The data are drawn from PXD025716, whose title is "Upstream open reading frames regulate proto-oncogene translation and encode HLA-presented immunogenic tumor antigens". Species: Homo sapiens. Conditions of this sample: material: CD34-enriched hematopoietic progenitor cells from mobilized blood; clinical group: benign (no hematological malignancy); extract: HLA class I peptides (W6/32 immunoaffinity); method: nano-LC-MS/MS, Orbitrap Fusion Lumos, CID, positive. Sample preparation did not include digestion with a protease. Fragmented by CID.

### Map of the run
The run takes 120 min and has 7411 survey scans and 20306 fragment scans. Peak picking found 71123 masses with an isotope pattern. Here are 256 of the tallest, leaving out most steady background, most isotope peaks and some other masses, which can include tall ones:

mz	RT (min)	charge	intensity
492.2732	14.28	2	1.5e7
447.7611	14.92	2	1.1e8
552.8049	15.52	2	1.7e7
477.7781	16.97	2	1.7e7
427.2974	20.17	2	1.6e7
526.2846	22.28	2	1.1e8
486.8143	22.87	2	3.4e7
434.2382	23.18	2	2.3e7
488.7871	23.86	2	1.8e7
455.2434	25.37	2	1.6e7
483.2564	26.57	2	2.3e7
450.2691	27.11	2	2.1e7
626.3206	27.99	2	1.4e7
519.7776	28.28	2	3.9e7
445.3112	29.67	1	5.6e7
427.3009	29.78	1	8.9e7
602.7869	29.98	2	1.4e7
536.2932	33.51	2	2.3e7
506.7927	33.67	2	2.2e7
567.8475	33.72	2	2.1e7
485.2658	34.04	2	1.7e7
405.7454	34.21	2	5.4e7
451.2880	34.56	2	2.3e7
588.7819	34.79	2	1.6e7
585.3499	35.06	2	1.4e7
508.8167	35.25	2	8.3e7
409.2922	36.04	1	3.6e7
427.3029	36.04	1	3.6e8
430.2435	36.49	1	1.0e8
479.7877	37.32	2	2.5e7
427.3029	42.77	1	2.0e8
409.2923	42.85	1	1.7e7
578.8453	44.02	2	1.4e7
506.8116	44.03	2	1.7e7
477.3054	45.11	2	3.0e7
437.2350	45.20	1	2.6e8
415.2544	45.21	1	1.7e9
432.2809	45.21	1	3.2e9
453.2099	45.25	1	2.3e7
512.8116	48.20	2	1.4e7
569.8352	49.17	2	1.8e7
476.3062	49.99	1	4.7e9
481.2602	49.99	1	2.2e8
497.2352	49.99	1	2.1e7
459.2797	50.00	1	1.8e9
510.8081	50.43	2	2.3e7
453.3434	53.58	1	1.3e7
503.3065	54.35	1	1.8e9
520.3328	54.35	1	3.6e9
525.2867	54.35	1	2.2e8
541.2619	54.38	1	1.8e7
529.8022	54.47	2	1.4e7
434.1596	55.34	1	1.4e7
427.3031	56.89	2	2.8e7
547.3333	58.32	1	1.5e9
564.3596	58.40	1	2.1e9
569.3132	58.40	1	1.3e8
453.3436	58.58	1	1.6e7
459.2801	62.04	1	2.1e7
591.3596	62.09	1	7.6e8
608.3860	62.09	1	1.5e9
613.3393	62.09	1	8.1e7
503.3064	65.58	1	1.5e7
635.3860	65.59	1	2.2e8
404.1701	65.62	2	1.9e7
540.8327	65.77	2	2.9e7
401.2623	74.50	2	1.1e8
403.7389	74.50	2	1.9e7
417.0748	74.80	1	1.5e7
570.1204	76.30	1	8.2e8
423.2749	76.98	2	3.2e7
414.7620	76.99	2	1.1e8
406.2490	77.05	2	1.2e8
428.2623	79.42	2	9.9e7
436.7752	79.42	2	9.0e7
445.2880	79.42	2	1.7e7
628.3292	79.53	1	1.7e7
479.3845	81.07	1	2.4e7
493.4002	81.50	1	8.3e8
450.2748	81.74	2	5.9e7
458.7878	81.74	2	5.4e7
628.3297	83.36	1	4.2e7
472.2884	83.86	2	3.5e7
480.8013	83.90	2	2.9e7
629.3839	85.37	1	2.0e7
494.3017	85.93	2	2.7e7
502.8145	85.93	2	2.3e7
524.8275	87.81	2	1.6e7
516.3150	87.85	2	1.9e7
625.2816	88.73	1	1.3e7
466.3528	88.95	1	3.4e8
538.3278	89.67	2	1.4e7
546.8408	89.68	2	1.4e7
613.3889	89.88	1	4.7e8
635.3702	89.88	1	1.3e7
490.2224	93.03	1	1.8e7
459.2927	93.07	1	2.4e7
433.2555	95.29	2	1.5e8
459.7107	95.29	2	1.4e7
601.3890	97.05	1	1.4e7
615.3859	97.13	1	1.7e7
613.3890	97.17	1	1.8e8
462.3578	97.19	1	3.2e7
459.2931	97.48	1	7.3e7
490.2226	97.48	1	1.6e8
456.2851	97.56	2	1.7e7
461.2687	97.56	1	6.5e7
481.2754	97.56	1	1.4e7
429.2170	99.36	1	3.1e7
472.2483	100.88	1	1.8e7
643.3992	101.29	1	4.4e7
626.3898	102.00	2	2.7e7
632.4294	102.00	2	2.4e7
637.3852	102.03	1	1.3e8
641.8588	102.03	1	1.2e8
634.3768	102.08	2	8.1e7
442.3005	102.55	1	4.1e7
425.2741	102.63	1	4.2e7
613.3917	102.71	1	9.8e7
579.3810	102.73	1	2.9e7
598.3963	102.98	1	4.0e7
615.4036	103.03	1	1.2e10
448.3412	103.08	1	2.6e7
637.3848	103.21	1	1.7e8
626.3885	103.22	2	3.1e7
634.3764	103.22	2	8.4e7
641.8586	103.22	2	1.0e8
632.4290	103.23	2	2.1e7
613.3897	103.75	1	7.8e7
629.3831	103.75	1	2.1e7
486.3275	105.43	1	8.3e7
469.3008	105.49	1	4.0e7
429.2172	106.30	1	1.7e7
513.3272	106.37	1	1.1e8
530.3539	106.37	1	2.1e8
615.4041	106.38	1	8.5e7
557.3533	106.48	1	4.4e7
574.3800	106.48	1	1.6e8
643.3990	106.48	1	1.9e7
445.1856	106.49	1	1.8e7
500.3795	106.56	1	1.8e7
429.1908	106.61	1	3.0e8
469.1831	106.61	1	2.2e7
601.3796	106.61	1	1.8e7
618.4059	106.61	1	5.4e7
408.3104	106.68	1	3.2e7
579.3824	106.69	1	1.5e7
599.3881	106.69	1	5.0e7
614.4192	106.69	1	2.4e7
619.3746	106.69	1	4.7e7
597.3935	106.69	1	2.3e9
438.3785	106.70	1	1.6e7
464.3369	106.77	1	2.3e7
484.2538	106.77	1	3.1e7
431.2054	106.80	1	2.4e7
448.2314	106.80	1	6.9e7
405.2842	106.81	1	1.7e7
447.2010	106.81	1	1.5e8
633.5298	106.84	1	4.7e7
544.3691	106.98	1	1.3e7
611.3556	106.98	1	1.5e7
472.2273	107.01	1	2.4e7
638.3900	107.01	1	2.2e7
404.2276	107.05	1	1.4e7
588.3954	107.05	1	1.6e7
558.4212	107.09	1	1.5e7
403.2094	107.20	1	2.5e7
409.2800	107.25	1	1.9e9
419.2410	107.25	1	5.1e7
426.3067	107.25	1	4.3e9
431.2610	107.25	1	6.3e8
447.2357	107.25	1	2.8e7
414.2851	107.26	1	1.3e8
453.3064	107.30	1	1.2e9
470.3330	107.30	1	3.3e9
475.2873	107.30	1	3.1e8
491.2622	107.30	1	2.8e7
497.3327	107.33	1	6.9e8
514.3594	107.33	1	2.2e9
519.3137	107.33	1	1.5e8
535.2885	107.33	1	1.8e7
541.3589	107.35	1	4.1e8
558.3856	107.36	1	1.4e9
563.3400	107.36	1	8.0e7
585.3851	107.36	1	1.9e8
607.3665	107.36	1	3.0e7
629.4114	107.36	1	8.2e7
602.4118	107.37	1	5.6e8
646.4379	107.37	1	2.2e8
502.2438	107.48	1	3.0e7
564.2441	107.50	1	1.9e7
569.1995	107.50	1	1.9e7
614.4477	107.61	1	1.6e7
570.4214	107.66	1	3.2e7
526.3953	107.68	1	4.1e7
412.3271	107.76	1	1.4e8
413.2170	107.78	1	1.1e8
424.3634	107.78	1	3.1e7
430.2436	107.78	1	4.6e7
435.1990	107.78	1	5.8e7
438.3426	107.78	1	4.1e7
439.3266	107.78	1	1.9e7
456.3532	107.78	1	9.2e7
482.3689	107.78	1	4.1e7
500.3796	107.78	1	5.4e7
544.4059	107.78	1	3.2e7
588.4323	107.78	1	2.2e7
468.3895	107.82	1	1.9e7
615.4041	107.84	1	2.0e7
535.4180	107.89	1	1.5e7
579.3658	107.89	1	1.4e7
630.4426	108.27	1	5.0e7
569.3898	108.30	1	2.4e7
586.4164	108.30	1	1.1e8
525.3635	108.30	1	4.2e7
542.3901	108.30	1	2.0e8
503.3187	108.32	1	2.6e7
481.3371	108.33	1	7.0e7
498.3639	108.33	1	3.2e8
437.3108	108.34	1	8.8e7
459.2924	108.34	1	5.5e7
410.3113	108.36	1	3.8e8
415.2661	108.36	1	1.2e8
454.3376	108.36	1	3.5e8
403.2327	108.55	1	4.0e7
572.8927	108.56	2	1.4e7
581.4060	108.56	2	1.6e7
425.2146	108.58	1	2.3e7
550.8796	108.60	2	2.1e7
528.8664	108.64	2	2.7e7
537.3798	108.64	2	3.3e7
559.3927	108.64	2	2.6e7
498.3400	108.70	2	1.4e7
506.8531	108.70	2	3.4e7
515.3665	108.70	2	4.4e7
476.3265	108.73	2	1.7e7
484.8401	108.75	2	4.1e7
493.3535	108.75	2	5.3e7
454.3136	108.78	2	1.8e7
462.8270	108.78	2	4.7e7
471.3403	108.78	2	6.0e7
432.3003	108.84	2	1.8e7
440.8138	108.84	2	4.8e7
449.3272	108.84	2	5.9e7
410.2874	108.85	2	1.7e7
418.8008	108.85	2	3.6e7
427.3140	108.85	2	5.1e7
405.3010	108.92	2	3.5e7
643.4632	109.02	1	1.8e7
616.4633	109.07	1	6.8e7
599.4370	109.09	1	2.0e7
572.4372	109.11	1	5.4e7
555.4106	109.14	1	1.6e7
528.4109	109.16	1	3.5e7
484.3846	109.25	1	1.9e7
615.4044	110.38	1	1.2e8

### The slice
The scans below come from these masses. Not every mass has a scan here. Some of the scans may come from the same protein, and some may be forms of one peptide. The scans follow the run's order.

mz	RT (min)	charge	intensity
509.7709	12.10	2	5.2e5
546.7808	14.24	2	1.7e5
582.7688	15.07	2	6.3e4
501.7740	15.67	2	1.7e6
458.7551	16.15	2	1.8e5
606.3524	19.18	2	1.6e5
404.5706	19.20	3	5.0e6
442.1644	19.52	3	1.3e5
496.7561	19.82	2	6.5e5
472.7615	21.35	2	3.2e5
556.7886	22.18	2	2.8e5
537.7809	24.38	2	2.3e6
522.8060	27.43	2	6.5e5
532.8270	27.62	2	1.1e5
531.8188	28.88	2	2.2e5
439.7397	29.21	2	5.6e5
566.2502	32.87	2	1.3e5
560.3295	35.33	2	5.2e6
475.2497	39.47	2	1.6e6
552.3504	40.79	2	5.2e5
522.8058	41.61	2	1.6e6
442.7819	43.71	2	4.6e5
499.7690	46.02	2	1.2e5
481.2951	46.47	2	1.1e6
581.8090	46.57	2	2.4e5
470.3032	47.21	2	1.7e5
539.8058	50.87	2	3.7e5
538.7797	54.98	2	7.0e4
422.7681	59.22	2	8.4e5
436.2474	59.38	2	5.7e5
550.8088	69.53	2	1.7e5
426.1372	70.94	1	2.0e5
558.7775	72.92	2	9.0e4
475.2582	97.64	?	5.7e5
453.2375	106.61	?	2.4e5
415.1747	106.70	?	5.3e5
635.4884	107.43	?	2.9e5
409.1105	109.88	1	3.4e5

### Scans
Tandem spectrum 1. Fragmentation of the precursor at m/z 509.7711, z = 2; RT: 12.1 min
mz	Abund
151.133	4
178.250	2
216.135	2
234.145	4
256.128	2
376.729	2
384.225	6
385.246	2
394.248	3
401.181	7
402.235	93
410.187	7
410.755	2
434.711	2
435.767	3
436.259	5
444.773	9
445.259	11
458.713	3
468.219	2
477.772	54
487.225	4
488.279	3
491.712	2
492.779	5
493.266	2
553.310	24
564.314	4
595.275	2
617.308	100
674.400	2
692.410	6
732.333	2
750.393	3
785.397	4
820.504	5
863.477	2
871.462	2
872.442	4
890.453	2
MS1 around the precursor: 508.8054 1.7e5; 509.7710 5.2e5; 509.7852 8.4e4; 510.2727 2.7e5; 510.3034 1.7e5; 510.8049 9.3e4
Fragment ions: 234.145 [y2]; 402.235 [y4]; 617.308 [b5]; 785.397 [b7]; 216.135 [y2-H2O]; 384.225 [y4-H2O]; 553.310 [b5-CH4SO]; 477.772 [prec-CH4SO++]; 256.128 [internal PAS]
Proposed sequence: VVM[Oxidation]RDPASK
Confidence: probable, 90%

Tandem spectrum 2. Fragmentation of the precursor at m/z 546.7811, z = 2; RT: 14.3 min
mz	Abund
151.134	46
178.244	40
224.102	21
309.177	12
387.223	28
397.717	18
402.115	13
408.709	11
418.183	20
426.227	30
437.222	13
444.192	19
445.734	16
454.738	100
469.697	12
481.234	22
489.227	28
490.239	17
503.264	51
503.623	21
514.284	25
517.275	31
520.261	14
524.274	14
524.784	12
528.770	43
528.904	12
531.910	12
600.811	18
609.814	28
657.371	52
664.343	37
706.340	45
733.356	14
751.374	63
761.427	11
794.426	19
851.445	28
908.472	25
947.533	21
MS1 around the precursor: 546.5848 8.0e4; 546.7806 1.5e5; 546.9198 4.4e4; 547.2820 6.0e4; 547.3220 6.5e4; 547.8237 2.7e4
Fragment ions: 387.223 [y4]; 657.371 [y6]; 794.426 [y7]; 397.717 [y7++]; 851.445 [y8]; 426.227 [y8++]; 908.472 [y9]; 454.738 [y9++]; 503.264 [y10++]; 706.340 [b7]; 481.234 [b10++]; 445.734 [y9-H2O++]; 224.102 [b3-H2O]; 418.183 [b5-H2O]
Proposed sequence: SPGGHNRPGTL
Confidence: secure, 99%

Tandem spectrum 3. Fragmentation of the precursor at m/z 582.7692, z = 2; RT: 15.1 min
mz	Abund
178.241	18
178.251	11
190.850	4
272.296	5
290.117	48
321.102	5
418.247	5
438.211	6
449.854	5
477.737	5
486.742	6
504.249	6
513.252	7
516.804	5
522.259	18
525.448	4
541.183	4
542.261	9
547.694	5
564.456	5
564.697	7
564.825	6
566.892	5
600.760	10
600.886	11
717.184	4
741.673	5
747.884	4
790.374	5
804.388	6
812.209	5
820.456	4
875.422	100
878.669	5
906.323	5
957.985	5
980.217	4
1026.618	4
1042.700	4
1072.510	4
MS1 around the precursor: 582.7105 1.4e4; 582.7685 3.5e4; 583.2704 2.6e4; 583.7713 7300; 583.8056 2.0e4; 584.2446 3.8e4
Fragment ions: none made
Proposed sequence: not identified

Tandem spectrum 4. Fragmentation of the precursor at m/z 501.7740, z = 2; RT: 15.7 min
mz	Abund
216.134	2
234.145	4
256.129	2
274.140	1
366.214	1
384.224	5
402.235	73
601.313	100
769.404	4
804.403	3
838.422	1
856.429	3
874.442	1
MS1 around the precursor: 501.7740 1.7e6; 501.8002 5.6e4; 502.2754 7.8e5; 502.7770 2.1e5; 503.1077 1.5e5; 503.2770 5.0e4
Compared with scan 1, the neutral mass is about 15.99 Da lighter. Shared peaks include scan 1's y2 and y4. Moved by the same mass: scan 1's b5 to 601.313, b7 to 769.404.
Fragment ions: 234.145 [y2]; 402.235 [y4]; 804.403 [y7]; 601.313 [b5]; 769.404 [b7]; 856.429 [b8]; 216.134 [y2-H2O]; 384.224 [y4-H2O]; 838.422 [b8-H2O]; 256.129 [internal PAS]
Proposed sequence: VVMRDPASK
Confidence: secure, 98%

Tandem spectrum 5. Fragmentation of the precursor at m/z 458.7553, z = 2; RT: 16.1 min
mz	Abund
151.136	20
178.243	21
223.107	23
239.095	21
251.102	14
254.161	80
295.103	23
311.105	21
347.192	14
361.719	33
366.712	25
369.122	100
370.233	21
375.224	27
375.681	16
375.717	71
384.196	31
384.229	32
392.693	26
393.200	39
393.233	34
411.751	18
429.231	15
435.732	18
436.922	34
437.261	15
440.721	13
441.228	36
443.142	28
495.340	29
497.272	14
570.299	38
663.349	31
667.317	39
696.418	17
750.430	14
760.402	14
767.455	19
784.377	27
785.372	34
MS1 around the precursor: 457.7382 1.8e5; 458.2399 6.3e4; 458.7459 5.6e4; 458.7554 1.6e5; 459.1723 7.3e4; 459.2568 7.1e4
Fragment ions: 663.349 [y6]; 760.402 [y7]; 254.161 [b2]; 495.340 [b4]; 696.418 [b6]; 767.455 [b7]; 384.229 [b7++]; 750.430 [b7-NH3]; 375.224 [b7-H2O++]; 375.717 [b7-NH3++]
Proposed sequence: RPKLSNAM
Confidence: secure, 99%

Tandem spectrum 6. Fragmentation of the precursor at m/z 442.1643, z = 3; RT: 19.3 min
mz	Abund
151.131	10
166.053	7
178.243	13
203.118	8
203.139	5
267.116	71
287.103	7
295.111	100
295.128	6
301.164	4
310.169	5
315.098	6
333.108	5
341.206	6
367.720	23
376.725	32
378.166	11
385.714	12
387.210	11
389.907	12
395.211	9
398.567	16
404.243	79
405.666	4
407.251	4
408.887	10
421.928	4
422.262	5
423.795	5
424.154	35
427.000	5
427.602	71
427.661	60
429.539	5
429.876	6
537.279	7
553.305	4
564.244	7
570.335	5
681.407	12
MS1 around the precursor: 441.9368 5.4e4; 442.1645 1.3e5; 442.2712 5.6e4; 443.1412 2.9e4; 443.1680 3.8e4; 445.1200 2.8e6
Fragment ions: none made
Proposed sequence: not identified

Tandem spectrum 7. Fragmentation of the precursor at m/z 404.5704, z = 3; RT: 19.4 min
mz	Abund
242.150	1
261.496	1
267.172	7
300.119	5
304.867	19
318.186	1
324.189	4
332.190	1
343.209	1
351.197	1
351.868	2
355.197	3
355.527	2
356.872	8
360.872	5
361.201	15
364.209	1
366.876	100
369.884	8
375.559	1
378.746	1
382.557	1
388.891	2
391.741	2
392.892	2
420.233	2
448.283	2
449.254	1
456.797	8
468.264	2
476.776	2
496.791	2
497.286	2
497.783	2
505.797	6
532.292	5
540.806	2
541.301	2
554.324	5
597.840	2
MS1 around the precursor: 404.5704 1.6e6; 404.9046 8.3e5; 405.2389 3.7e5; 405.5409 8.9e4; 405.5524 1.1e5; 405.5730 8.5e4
Fragment ions: 378.746 [y6++]; 456.797 [y7++]; 304.867 [y7+++]; 343.209 [y8+++]; 375.559 [y9+++]; 300.119 [b3]; 420.233 [b7++]; 476.776 [b8++]; 540.806 [b9++]; 242.150 [y2-H2O]; 448.283 [y7-NH3++]; 505.797 [y8-NH3++]; 554.324 [y9-NH3++]; 468.264 [b8-NH3++]; 532.292 [b9-NH3++]
Proposed sequence: SPDRARRLQL
Confidence: secure, 99%

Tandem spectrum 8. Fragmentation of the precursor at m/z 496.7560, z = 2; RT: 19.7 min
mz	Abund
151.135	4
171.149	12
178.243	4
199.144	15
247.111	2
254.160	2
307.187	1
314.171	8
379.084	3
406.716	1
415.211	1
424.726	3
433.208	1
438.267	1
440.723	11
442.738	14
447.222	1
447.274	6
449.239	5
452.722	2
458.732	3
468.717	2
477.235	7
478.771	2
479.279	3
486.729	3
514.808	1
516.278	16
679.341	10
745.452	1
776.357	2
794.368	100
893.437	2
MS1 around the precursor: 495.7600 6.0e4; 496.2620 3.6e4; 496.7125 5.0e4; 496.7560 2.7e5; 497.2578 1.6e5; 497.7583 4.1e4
Fragment ions: 516.278 [y5]; 679.341 [y6]; 794.368 [y7]; 893.437 [y8]; 447.222 [y8++]; 199.144 [b2]; 314.171 [b3]; 477.235 [b4]; 776.357 [y7-H2O]; 171.149 [a2]; 449.239 [a4]
Proposed sequence: VVDYPNSAK
Confidence: secure, 99%

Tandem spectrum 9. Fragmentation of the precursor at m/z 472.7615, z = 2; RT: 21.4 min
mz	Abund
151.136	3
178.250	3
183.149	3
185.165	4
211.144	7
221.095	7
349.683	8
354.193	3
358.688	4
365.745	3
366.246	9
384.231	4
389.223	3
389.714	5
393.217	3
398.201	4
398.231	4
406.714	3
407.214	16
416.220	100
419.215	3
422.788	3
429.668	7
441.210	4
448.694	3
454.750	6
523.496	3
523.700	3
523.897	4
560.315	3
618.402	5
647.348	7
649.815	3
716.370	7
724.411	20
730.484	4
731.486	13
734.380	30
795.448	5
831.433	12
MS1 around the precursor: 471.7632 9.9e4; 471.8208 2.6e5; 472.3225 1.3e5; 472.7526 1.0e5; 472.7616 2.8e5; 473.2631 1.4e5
Fragment ions: 560.315 [y5]; 647.348 [y6]; 734.380 [y7]; 831.433 [y8]; 416.220 [y8++]; 211.144 [b2]; 407.214 [b8++]; 716.370 [y7-H2O]; 358.688 [y7-H2O++]; 183.149 [a2]
Proposed sequence: IPSSSRNAI
Confidence: secure, 99%

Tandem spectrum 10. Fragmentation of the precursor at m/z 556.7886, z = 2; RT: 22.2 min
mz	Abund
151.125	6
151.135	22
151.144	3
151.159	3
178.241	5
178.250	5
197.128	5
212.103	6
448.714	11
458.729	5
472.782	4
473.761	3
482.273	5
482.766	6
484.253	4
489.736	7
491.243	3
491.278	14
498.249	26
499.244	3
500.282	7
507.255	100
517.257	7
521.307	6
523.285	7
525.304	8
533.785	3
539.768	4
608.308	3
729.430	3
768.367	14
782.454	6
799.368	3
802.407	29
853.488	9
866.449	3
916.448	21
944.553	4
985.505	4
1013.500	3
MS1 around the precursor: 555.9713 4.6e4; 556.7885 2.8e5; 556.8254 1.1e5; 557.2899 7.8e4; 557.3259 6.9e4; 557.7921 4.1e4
Fragment ions: 802.407 [y7]; 916.448 [y8]; 458.729 [y8++]; 1013.500 [y9]; 507.255 [y9++]; 197.128 [b2]; 866.449 [b8]; 498.249 [b9++]; 489.736 [b9-NH3++]; 212.103 [internal PN]
Proposed sequence: VPNPRTSNEV
Confidence: secure, 99%

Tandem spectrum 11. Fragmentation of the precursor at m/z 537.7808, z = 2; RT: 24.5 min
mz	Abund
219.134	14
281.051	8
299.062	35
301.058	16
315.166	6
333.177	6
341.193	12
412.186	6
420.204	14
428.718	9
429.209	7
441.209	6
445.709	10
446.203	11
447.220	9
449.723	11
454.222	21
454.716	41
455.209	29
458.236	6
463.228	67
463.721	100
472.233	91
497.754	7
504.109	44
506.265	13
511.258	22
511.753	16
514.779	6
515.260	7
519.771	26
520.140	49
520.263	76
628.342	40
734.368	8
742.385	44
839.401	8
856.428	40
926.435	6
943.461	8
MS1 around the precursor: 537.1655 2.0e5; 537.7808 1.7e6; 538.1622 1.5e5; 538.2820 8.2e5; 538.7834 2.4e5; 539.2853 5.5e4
Fragment ions: 219.134 [y2]; 333.177 [y3]; 447.220 [y4]; 734.368 [y7]; 341.193 [b3]; 515.260 [b5]; 628.342 [b6]; 742.385 [b7]; 856.428 [b8]; 428.718 [b8++]; 943.461 [b9]; 472.233 [b9++]; 315.166 [y3-H2O]; 429.209 [y4-H2O]; 839.401 [b8-NH3]; 420.204 [b8-NH3++]; 926.435 [b9-NH3]; 463.228 [b9-H2O++]; 463.721 [b9-NH3++]
Proposed sequence: SPRSSLNNSL
Confidence: secure, 99%

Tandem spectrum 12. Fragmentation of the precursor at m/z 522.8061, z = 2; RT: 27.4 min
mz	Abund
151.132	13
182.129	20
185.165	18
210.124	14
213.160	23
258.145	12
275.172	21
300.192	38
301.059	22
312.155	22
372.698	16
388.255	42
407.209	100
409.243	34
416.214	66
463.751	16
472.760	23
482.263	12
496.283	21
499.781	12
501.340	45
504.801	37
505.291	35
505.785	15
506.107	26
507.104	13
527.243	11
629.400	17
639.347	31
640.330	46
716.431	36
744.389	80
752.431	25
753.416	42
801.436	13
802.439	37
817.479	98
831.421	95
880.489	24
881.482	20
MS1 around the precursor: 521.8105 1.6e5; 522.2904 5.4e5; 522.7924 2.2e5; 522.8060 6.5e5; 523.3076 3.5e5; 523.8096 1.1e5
Fragment ions: 275.172 [y2]; 388.255 [y3]; 501.340 [y4]; 629.400 [y5]; 716.431 [y6]; 817.479 [y7]; 409.243 [y7++]; 416.214 [b4]; 258.145 [y2-NH3]; 210.124 [b2-H2O]; 312.155 [b3-NH3]; 527.243 [b5-NH3]; 639.347 [b6-H2O]; 640.330 [b6-NH3]; 752.431 [b7-H2O]; 753.416 [b7-NH3]; 880.489 [b8-H2O]
Proposed sequence: QVTSQILQK
Confidence: secure, 99%

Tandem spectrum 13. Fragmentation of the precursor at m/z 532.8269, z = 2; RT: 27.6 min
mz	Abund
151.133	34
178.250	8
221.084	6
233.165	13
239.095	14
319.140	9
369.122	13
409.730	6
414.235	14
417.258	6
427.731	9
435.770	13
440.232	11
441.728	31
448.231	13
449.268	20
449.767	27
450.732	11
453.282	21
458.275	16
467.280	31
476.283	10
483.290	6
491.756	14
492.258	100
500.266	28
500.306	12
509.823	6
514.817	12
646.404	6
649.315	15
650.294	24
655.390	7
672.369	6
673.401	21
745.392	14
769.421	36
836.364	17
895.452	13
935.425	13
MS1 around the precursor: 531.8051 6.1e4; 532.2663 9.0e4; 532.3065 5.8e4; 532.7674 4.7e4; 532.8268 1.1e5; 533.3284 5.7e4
Fragment ions: 476.283 [y8++]; 417.258 [b3]; 646.404 [b5]; 467.280 [b8++]; 500.306 [b4-H2O]; 458.275 [b8-H2O++]; 233.165 [a2]
Proposed sequence: LFRTKSSLI
Confidence: favoured, 75%
Lower-ranked matches: FLRKTSTVL (outside chance, 5%)
The fragments do not clearly separate these candidates.

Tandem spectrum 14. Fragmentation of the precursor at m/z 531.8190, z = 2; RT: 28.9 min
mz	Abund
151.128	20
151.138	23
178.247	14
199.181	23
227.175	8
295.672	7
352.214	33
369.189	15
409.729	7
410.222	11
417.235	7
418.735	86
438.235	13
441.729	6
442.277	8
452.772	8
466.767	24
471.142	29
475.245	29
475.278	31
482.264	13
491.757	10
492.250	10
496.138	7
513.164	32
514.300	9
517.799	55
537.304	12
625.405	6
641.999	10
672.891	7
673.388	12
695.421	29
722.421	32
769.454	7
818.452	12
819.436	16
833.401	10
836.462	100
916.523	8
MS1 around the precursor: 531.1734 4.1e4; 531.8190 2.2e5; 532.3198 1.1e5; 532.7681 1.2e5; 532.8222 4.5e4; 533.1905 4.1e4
Fragment ions: 438.235 [y4]; 537.304 [y5]; 722.421 [y7]; 836.462 [y8]; 418.735 [y8++]; 475.278 [y9++]; 227.175 [b2]; 625.405 [b6]; 769.454 [b8]; 916.523 [b9]; 818.452 [y8-H2O]; 819.436 [y8-NH3]; 409.729 [y8-H2O++]; 410.222 [y8-NH3++]; 466.767 [y9-NH3++]; 199.181 [a2]
Proposed sequence: LLNGKVGSFK
Confidence: secure, 99%

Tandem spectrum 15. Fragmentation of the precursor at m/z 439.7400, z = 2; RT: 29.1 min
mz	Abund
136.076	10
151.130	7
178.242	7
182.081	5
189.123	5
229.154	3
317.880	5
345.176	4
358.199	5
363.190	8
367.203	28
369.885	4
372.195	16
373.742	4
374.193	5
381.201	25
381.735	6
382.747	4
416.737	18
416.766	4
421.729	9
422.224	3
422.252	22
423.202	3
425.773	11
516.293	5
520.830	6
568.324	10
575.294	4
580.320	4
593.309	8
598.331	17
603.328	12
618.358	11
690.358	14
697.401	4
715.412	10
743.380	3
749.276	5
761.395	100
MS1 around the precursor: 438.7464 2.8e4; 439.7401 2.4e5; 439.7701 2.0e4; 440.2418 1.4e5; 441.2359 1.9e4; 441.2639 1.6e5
Fragment ions: 189.123 [y2]; 363.190 [y4]; 618.358 [y6]; 715.412 [y7]; 516.293 [b4]; 603.328 [b5]; 690.358 [b6]; 761.395 [b7]; 381.201 [b7++]; 345.176 [y4-H2O]; 697.401 [y7-H2O]; 743.380 [b7-H2O]; 372.195 [b7-H2O++]; 598.331 [internal PRVSSA]; 136.076 [Imm-Y]
Proposed sequence: YPRVSSAV
Confidence: secure, 99%

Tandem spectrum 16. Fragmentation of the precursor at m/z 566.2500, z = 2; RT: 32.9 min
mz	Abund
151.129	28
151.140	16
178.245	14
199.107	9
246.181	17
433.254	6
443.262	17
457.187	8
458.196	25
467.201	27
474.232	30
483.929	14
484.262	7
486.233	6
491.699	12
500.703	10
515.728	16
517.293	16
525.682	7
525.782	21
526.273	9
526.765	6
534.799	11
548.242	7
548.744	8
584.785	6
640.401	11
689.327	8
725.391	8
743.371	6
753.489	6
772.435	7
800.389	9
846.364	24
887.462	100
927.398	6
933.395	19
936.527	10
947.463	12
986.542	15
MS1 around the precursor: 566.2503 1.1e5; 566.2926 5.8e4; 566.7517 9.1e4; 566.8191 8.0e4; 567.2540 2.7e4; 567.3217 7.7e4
Fragment ions: 846.364 [y7]; 933.395 [y8]; 467.201 [y8++]; 515.728 [y9++]; 199.107 [b2]; 457.187 [b8++]; 500.703 [b9++]; 458.196 [y8-H2O++]; 491.699 [b9-H2O++]
Proposed sequence: TPSPYDHDSL
Confidence: secure, 99%

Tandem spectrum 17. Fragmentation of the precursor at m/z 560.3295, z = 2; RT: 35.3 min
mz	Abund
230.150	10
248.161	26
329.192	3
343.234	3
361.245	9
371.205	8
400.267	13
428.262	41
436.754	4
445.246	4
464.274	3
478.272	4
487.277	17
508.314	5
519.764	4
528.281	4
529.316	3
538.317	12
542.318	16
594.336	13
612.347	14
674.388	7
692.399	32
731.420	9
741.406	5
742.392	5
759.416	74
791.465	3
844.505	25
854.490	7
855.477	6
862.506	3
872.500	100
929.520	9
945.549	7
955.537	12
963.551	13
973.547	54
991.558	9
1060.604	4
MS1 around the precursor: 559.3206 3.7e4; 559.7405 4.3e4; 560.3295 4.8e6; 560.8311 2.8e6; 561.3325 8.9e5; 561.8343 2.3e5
Fragment ions: 248.161 [y2]; 361.245 [y3]; 508.314 [y4]; 692.399 [y6]; 791.465 [y7]; 862.506 [y8]; 963.551 [y9]; 329.192 [b3]; 428.262 [b4]; 612.347 [b6]; 759.416 [b7]; 872.500 [b8]; 436.754 [b8++]; 973.547 [b9]; 487.277 [b9++]; 230.150 [y2-H2O]; 343.234 [y3-H2O]; 674.388 [y6-H2O]; 945.549 [y9-H2O]; 594.336 [b6-H2O]; 741.406 [b7-H2O]; 742.392 [b7-NH3]; 371.205 [b7-H2O++]; 854.490 [b8-H2O]; 855.477 [b8-NH3]; 955.537 [b9-H2O]; 478.272 [b9-H2O++]; 400.267 [a4]; 731.420 [a7]; 844.505 [a8]; 445.246 [internal PSFL]
Proposed sequence: RTAVPSFLTK
Confidence: secure, 99%

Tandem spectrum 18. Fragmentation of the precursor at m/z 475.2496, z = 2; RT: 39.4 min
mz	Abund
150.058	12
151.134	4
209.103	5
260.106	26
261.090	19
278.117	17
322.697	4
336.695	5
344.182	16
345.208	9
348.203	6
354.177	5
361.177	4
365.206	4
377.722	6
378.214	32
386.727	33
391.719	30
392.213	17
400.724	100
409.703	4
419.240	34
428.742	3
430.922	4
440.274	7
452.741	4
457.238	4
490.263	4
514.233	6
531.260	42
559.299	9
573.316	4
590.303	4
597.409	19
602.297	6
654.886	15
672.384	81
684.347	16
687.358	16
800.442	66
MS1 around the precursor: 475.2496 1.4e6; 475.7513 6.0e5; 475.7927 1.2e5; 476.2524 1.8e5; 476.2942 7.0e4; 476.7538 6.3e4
Fragment ions: 150.058 [y1]; 278.117 [y2]; 531.260 [y5]; 602.297 [y6]; 348.203 [b3]; 419.240 [b4]; 573.316 [b6]; 672.384 [b7]; 336.695 [b7++]; 800.442 [b8]; 400.724 [b8++]; 260.106 [y2-H2O]; 261.090 [y2-NH3]; 514.233 [y5-NH3]; 391.719 [b8-H2O++]; 392.213 [b8-NH3++]; 209.103 [internal HA]; 559.299 [internal PHAPGV]
Proposed sequence: LPHAPGVQM
Confidence: secure, 99%

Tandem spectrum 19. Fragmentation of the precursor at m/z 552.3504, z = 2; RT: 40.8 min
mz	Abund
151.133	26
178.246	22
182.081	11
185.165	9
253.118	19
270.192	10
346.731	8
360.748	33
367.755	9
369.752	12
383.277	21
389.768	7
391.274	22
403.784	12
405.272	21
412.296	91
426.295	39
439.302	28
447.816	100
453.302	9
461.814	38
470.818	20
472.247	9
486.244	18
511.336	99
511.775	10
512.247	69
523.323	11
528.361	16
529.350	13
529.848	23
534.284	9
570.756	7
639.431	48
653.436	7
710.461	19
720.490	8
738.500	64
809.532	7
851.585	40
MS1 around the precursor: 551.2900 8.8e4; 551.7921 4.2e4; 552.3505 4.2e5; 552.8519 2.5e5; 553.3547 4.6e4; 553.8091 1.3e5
Fragment ions: 182.081 [y1]; 253.118 [y2]; 270.192 [b2]; 383.277 [b3]; 511.336 [b4]; 639.431 [b5]; 738.500 [b6]; 369.752 [b6++]; 851.585 [b7]; 426.295 [b7++]; 461.814 [b8++]; 720.490 [b6-H2O]; 360.748 [b6-H2O++]; 453.302 [b8-NH3++]
Proposed sequence: RLLQKVLAY
Confidence: secure, 99%

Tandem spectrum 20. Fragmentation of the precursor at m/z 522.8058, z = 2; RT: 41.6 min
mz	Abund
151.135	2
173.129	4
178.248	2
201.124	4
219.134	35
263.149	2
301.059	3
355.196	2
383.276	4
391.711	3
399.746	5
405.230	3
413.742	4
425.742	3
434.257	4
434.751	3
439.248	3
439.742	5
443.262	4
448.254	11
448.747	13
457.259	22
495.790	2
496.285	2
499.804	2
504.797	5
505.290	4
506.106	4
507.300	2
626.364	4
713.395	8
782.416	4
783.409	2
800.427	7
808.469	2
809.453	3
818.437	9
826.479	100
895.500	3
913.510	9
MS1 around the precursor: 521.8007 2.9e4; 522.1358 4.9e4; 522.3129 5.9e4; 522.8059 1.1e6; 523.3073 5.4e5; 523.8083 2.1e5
Fragment ions: 219.134 [y2]; 818.437 [y7]; 383.276 [b3]; 626.364 [b5]; 713.395 [b6]; 826.479 [b7]; 413.742 [b7++]; 913.510 [b8]; 457.259 [b8++]; 201.124 [y2-H2O]; 800.427 [y7-H2O]; 808.469 [b7-H2O]; 809.453 [b7-NH3]; 405.230 [b7-NH3++]; 895.500 [b8-H2O]; 448.254 [b8-H2O++]; 448.747 [b8-NH3++]
Proposed sequence: IIRENSISL
Confidence: secure, 99%

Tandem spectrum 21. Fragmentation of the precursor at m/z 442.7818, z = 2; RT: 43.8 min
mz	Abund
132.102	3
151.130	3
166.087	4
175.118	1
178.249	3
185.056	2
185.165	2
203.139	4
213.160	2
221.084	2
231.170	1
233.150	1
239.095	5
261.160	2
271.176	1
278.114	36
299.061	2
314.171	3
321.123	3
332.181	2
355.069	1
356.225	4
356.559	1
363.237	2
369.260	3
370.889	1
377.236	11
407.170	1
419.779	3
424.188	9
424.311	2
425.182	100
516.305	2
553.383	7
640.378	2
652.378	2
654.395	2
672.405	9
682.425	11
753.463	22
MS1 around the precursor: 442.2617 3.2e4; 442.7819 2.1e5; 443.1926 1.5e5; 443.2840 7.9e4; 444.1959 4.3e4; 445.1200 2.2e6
Fragment ions: 132.102 [y1]; 203.139 [y2]; 332.181 [y3]; 516.305 [y5]; 672.405 [y6]; 213.160 [b2]; 369.260 [b3]; 553.383 [b5]; 682.425 [b6]; 753.463 [b7]; 377.236 [b7++]; 314.171 [y3-H2O]; 654.395 [y6-H2O]; 185.165 [a2]
Proposed sequence: IVRIAEAL
Confidence: secure, 99%

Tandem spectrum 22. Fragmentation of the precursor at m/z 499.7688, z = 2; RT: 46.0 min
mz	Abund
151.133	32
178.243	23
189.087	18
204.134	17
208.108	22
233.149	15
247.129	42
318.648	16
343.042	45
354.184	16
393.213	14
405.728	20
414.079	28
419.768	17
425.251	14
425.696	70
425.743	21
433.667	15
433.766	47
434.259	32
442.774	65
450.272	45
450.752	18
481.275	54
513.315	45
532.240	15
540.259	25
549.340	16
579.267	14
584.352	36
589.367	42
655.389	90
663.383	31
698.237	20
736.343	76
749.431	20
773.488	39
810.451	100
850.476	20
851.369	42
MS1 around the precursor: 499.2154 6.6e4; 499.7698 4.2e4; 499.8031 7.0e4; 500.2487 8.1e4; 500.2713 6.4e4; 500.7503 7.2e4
Fragment ions: 204.134 [y2]; 450.272 [y4]; 549.340 [y5]; 663.383 [y6]; 810.451 [y7]; 405.728 [y7++]; 189.087 [b2]; 532.240 [b5-NH3]
Proposed sequence: STFNVFVGK
Confidence: secure, 99%

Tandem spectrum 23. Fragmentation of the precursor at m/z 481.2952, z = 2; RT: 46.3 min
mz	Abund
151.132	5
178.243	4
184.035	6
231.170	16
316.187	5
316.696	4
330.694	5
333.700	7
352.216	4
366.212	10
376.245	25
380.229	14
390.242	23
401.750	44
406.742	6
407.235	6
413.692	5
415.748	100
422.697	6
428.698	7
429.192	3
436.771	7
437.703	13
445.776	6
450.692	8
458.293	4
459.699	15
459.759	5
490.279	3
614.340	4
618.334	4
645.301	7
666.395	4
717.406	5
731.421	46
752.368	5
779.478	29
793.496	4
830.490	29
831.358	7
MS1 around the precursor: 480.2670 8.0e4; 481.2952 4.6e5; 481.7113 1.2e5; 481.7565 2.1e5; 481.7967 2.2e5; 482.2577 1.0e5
Fragment ions: 231.170 [y2]; 793.496 [y7]; 445.776 [y8++]; 490.279 [b5]; 618.334 [b6]; 731.421 [b7]; 366.212 [b7++]; 830.490 [b8]; 415.748 [b8++]; 406.742 [b8-H2O++]; 407.235 [b8-NH3++]
Proposed sequence: APAIHQIVL
Confidence: secure, 99%

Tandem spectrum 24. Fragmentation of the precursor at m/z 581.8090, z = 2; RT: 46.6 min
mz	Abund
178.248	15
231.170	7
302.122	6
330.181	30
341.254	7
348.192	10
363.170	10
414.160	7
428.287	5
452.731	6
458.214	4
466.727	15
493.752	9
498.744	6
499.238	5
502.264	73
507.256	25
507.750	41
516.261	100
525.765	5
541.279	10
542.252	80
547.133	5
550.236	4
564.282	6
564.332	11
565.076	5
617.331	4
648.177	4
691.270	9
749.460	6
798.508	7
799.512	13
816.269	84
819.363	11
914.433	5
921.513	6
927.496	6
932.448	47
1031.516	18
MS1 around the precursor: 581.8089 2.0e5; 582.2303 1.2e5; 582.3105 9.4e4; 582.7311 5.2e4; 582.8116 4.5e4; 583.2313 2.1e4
Fragment ions: 231.170 [y2]; 749.460 [y6]; 414.160 [b4]; 691.270 [b6]; 819.363 [b7]; 932.448 [b8]; 466.727 [b8++]; 1031.516 [b9]; 516.261 [b9++]; 914.433 [b8-H2O]; 458.214 [b8-NH3++]; 507.256 [b9-H2O++]; 507.750 [b9-NH3++]; 341.254 [internal KLV]
Proposed sequence: SPNDYNKLVL
Confidence: secure, 99%

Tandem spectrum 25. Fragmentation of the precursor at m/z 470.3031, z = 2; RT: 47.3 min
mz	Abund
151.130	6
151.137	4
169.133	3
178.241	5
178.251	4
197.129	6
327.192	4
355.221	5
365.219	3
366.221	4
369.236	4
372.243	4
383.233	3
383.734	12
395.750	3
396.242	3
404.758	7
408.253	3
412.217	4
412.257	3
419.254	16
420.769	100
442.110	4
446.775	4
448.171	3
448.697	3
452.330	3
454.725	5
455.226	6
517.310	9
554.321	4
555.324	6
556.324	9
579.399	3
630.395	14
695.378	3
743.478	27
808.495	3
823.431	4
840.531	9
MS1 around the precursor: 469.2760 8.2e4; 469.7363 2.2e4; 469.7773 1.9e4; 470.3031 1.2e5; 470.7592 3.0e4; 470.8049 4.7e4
Fragment ions: 517.310 [y4]; 630.395 [y5]; 743.478 [y6]; 372.243 [y6++]; 840.531 [y7]; 420.769 [y7++]; 197.129 [b2]; 579.399 [b5]; 404.758 [b7++]; 412.257 [y7-NH3++]; 395.750 [b7-H2O++]; 396.242 [b7-NH3++]; 169.133 [a2]
Proposed sequence: VPLLRTQL
Confidence: secure, 99%

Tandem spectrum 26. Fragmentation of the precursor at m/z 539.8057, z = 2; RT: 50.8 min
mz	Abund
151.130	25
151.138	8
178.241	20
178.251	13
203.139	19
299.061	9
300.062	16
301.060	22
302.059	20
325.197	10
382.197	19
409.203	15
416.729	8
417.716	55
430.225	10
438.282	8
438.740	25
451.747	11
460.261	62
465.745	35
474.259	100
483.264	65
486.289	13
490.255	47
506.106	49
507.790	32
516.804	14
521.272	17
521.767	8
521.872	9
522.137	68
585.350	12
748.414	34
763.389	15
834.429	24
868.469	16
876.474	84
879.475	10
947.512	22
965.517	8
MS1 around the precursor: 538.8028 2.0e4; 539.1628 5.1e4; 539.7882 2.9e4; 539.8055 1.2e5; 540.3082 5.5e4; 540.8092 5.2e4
Fragment ions: 203.139 [y2]; 868.469 [y7]; 965.517 [y8]; 483.264 [y8++]; 438.282 [b4]; 585.350 [b5]; 748.414 [b6]; 876.474 [b7]; 438.740 [b7++]; 947.512 [b8]; 474.259 [b8++]; 430.225 [b7-NH3++]; 465.745 [b8-NH3++]; 325.197 [internal PAR]; 763.389 [internal PARFYQ]
Proposed sequence: LPARFYQAL
Confidence: secure, 99%

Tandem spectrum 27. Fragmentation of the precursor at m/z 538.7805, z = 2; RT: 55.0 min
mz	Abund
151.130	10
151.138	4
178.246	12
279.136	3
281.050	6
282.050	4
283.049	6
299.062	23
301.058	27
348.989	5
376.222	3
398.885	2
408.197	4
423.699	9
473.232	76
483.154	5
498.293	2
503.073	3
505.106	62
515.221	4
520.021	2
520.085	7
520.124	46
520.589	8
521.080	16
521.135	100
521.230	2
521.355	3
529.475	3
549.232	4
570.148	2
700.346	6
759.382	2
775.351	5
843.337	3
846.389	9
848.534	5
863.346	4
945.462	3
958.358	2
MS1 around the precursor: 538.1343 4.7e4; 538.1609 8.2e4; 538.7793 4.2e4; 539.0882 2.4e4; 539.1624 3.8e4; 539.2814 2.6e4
Fragment ions: none made
Proposed sequence: none found

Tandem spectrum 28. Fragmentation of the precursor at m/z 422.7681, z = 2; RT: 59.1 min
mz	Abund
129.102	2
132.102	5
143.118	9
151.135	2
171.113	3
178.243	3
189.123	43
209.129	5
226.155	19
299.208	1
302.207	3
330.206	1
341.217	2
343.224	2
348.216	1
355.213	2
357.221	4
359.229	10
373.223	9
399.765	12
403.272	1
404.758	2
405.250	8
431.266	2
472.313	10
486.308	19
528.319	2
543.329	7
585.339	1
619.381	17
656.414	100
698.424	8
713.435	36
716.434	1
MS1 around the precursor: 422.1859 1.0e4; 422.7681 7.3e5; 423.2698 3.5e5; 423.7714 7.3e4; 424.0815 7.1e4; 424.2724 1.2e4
Fragment ions: 132.102 [y1]; 189.123 [y2]; 302.207 [y3]; 359.229 [y4]; 472.313 [y5]; 619.381 [y6]; 716.434 [y7]; 226.155 [b2]; 373.223 [b3]; 486.308 [b4]; 543.329 [b5]; 656.414 [b6]; 713.435 [b7]; 357.221 [b7++]; 171.113 [y2-H2O]; 341.217 [y4-H2O]; 209.129 [b2-NH3]; 355.213 [b3-H2O]; 348.216 [b7-H2O++]; 431.266 [internal FLGI]; 528.319 [internal PFLGI]; 585.339 [internal PFLGIG]
Proposed sequence: KPFLGIGL
Confidence: secure, 99%

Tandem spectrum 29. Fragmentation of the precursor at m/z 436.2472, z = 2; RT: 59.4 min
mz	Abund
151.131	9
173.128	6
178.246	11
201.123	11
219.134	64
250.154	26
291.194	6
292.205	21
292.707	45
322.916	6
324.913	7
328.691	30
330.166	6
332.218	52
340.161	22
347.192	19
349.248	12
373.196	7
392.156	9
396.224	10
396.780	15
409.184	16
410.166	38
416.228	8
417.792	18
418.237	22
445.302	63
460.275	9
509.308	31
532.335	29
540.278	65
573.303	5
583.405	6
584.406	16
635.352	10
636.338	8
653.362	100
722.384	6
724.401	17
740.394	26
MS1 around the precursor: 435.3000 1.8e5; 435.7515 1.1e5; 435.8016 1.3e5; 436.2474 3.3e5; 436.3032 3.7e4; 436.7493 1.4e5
Fragment ions: 219.134 [y2]; 332.218 [y3]; 445.302 [y4]; 532.335 [y5]; 340.161 [b4]; 540.278 [b6]; 653.362 [b7]; 740.394 [b8]; 201.123 [y2-H2O]; 409.184 [b5-H2O]; 410.166 [b5-NH3]; 635.352 [b7-H2O]; 636.338 [b7-NH3]; 722.384 [b8-H2O]
Proposed sequence: GPNASIISL
Confidence: secure, 99%

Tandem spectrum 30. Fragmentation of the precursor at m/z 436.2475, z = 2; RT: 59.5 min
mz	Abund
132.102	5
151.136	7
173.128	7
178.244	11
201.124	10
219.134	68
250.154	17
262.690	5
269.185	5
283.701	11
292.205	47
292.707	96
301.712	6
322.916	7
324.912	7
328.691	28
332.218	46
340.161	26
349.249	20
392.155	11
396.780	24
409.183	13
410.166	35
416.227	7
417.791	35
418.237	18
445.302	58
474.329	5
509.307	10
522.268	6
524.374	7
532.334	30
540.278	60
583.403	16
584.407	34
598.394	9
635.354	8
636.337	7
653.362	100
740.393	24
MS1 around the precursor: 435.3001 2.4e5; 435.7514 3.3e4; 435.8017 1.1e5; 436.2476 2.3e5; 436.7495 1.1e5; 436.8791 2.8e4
The same precursor as scan 29 and at about the same time. The peaks in common include that scan's b4, b6, b7, b8, y2, y3, y4 and y5.
Fragment ions: 132.102 [y1]; 219.134 [y2]; 332.218 [y3]; 445.302 [y4]; 532.334 [y5]; 340.161 [b4]; 540.278 [b6]; 653.362 [b7]; 740.393 [b8]; 201.124 [y2-H2O]; 409.183 [b5-H2O]; 410.166 [b5-NH3]; 522.268 [b6-H2O]; 635.354 [b7-H2O]; 636.337 [b7-NH3]
Proposed sequence: GPNASIISL
Confidence: secure, 99%

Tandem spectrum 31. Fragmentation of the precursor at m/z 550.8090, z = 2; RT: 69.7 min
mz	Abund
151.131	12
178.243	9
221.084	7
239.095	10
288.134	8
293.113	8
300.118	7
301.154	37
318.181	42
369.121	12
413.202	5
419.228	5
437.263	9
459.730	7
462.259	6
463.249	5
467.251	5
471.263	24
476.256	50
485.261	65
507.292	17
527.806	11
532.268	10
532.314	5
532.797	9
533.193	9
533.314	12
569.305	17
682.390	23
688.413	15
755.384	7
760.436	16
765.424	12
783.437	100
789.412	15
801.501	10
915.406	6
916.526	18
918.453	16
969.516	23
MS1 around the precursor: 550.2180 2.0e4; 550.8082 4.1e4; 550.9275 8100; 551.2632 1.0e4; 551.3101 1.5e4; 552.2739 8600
Fragment ions: 318.181 [y2]; 419.228 [y3]; 532.314 [y4]; 688.413 [y5]; 801.501 [y6]; 916.526 [y7]; 507.292 [y8++]; 300.118 [b3]; 413.202 [b4]; 569.305 [b5]; 682.390 [b6]; 783.437 [b7]; 969.516 [b8]; 485.261 [b8++]; 765.424 [b7-H2O]; 476.256 [b8-H2O++]; 288.134 [internal TW]
Proposed sequence: SPDLRLTWL
Confidence: secure, 99%

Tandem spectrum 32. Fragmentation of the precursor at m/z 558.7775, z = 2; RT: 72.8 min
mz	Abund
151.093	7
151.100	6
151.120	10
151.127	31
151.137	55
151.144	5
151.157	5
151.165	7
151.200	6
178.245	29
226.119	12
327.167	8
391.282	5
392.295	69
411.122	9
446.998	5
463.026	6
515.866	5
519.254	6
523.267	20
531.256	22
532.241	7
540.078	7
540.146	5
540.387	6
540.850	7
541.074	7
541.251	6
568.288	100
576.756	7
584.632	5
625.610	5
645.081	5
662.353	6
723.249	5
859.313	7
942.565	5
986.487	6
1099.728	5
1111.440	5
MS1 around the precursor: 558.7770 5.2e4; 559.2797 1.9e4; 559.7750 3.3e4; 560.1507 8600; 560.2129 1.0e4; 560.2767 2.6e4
Fragment ions: none made
Proposed sequence: no peptide assigned

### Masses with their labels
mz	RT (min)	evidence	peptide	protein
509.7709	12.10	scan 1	VVM[Oxidation]RDPASK	HNRNPA2B1
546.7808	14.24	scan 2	SPGGHNRPGTL	GPS2
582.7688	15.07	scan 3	unknown	-
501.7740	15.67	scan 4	VVMRDPASK	HNRNPA2B1
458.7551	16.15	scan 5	RPKLSNAM	GPS2
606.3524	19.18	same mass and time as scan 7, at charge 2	SPDRARRLQL	MAP7
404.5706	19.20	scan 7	SPDRARRLQL	MAP7
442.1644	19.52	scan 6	unknown	-
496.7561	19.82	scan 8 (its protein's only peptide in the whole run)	VVDYPNSAK	BUD23 (rests on one peptide)
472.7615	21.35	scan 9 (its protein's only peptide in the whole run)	IPSSSRNAI	POM121 (or a close relative) (rests on one peptide)
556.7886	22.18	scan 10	VPNPRTSNEV	SNW1
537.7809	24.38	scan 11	SPRSSLNNSL	FOXJ3
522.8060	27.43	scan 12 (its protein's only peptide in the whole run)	QVTSQILQK	HDGFL2 (rests on one peptide)
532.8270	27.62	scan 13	LFRTKSSLI (uncertain)	-
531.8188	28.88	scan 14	LLNGKVGSFK	SASH3
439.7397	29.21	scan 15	YPRVSSAV	PPP2R1A
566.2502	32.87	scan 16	TPSPYDHDSL	SASH3
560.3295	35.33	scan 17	RTAVPSFLTK	FYTTD1
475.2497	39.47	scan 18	LPHAPGVQM	HDAC2 (or a close relative)
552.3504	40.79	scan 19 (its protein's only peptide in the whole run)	RLLQKVLAY	SAMD4B (rests on one peptide)
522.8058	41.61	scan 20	IIRENSISL	ANAPC1
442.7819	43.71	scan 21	IVRIAEAL	MCM5
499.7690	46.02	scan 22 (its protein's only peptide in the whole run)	STFNVFVGK	FKBP9 (rests on one peptide)
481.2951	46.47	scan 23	APAIHQIVL	ARID2
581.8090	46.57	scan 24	SPNDYNKLVL	ARID2
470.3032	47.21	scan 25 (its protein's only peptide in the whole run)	VPLLRTQL	MYO18A (rests on one peptide)
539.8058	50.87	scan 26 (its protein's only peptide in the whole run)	LPARFYQAL	AGPAT5 (rests on one peptide)
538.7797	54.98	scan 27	unknown	-
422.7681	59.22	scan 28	KPFLGIGL	KPNB1
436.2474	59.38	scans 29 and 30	GPNASIISL	NAT10
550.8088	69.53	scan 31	SPDLRLTWL	DOCK7 (or a close relative)
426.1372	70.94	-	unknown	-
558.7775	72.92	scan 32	unknown	-
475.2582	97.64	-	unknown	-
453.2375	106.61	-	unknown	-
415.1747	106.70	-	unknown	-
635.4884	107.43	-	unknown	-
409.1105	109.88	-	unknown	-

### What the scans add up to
- Scans 2 and 5: 2 peptides of G protein pathway suppressor 2 (GPS2, Q13227). These scans cover residues 7-14 and 134-144 of its 327 residues.
- Scans 14 and 16: 2 peptides of SAM and SH3 domain-containing protein 3 (SASH3, O75995). These scans cover residues 185-194 and 216-225 of its 380 residues.
- Scans 23 and 24: 2 peptides of AT-rich interactive domain-containing protein 2 (ARID2, Q68CP9). These scans cover residues 154-163 and 940-948 of its 1835 residues.